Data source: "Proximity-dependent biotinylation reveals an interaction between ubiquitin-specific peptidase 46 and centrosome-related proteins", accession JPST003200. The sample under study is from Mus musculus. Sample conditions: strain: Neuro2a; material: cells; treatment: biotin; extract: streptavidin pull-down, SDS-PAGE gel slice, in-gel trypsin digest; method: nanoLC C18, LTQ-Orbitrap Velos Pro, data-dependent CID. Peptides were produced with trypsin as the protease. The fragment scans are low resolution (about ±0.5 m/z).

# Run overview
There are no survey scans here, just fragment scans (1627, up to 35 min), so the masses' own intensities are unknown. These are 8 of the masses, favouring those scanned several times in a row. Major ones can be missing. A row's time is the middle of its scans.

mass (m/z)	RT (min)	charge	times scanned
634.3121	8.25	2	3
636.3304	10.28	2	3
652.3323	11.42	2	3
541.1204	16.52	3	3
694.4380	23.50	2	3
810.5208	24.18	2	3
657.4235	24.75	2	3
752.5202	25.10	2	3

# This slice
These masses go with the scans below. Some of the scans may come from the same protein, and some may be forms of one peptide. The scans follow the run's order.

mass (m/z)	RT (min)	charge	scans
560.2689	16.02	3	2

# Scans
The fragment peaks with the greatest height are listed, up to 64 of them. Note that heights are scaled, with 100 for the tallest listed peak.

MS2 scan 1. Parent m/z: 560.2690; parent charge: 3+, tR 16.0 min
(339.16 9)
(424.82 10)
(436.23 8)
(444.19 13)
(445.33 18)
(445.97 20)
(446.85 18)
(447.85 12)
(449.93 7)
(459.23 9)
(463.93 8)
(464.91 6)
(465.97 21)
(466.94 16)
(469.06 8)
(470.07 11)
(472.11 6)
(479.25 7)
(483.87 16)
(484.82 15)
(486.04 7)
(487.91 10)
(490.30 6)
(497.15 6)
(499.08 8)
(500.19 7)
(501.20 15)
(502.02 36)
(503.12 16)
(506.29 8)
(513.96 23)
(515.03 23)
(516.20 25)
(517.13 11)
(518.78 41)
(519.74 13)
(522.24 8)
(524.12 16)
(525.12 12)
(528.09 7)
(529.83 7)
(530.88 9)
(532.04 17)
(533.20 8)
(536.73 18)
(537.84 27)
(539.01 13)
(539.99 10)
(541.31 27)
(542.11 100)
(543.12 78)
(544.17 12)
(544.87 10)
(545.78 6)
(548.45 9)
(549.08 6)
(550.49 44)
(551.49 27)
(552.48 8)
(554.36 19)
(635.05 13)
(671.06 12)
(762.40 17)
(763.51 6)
Fragment assignments: nothing assigned
Proposed peptides: unknown

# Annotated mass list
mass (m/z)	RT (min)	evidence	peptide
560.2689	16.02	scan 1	unknown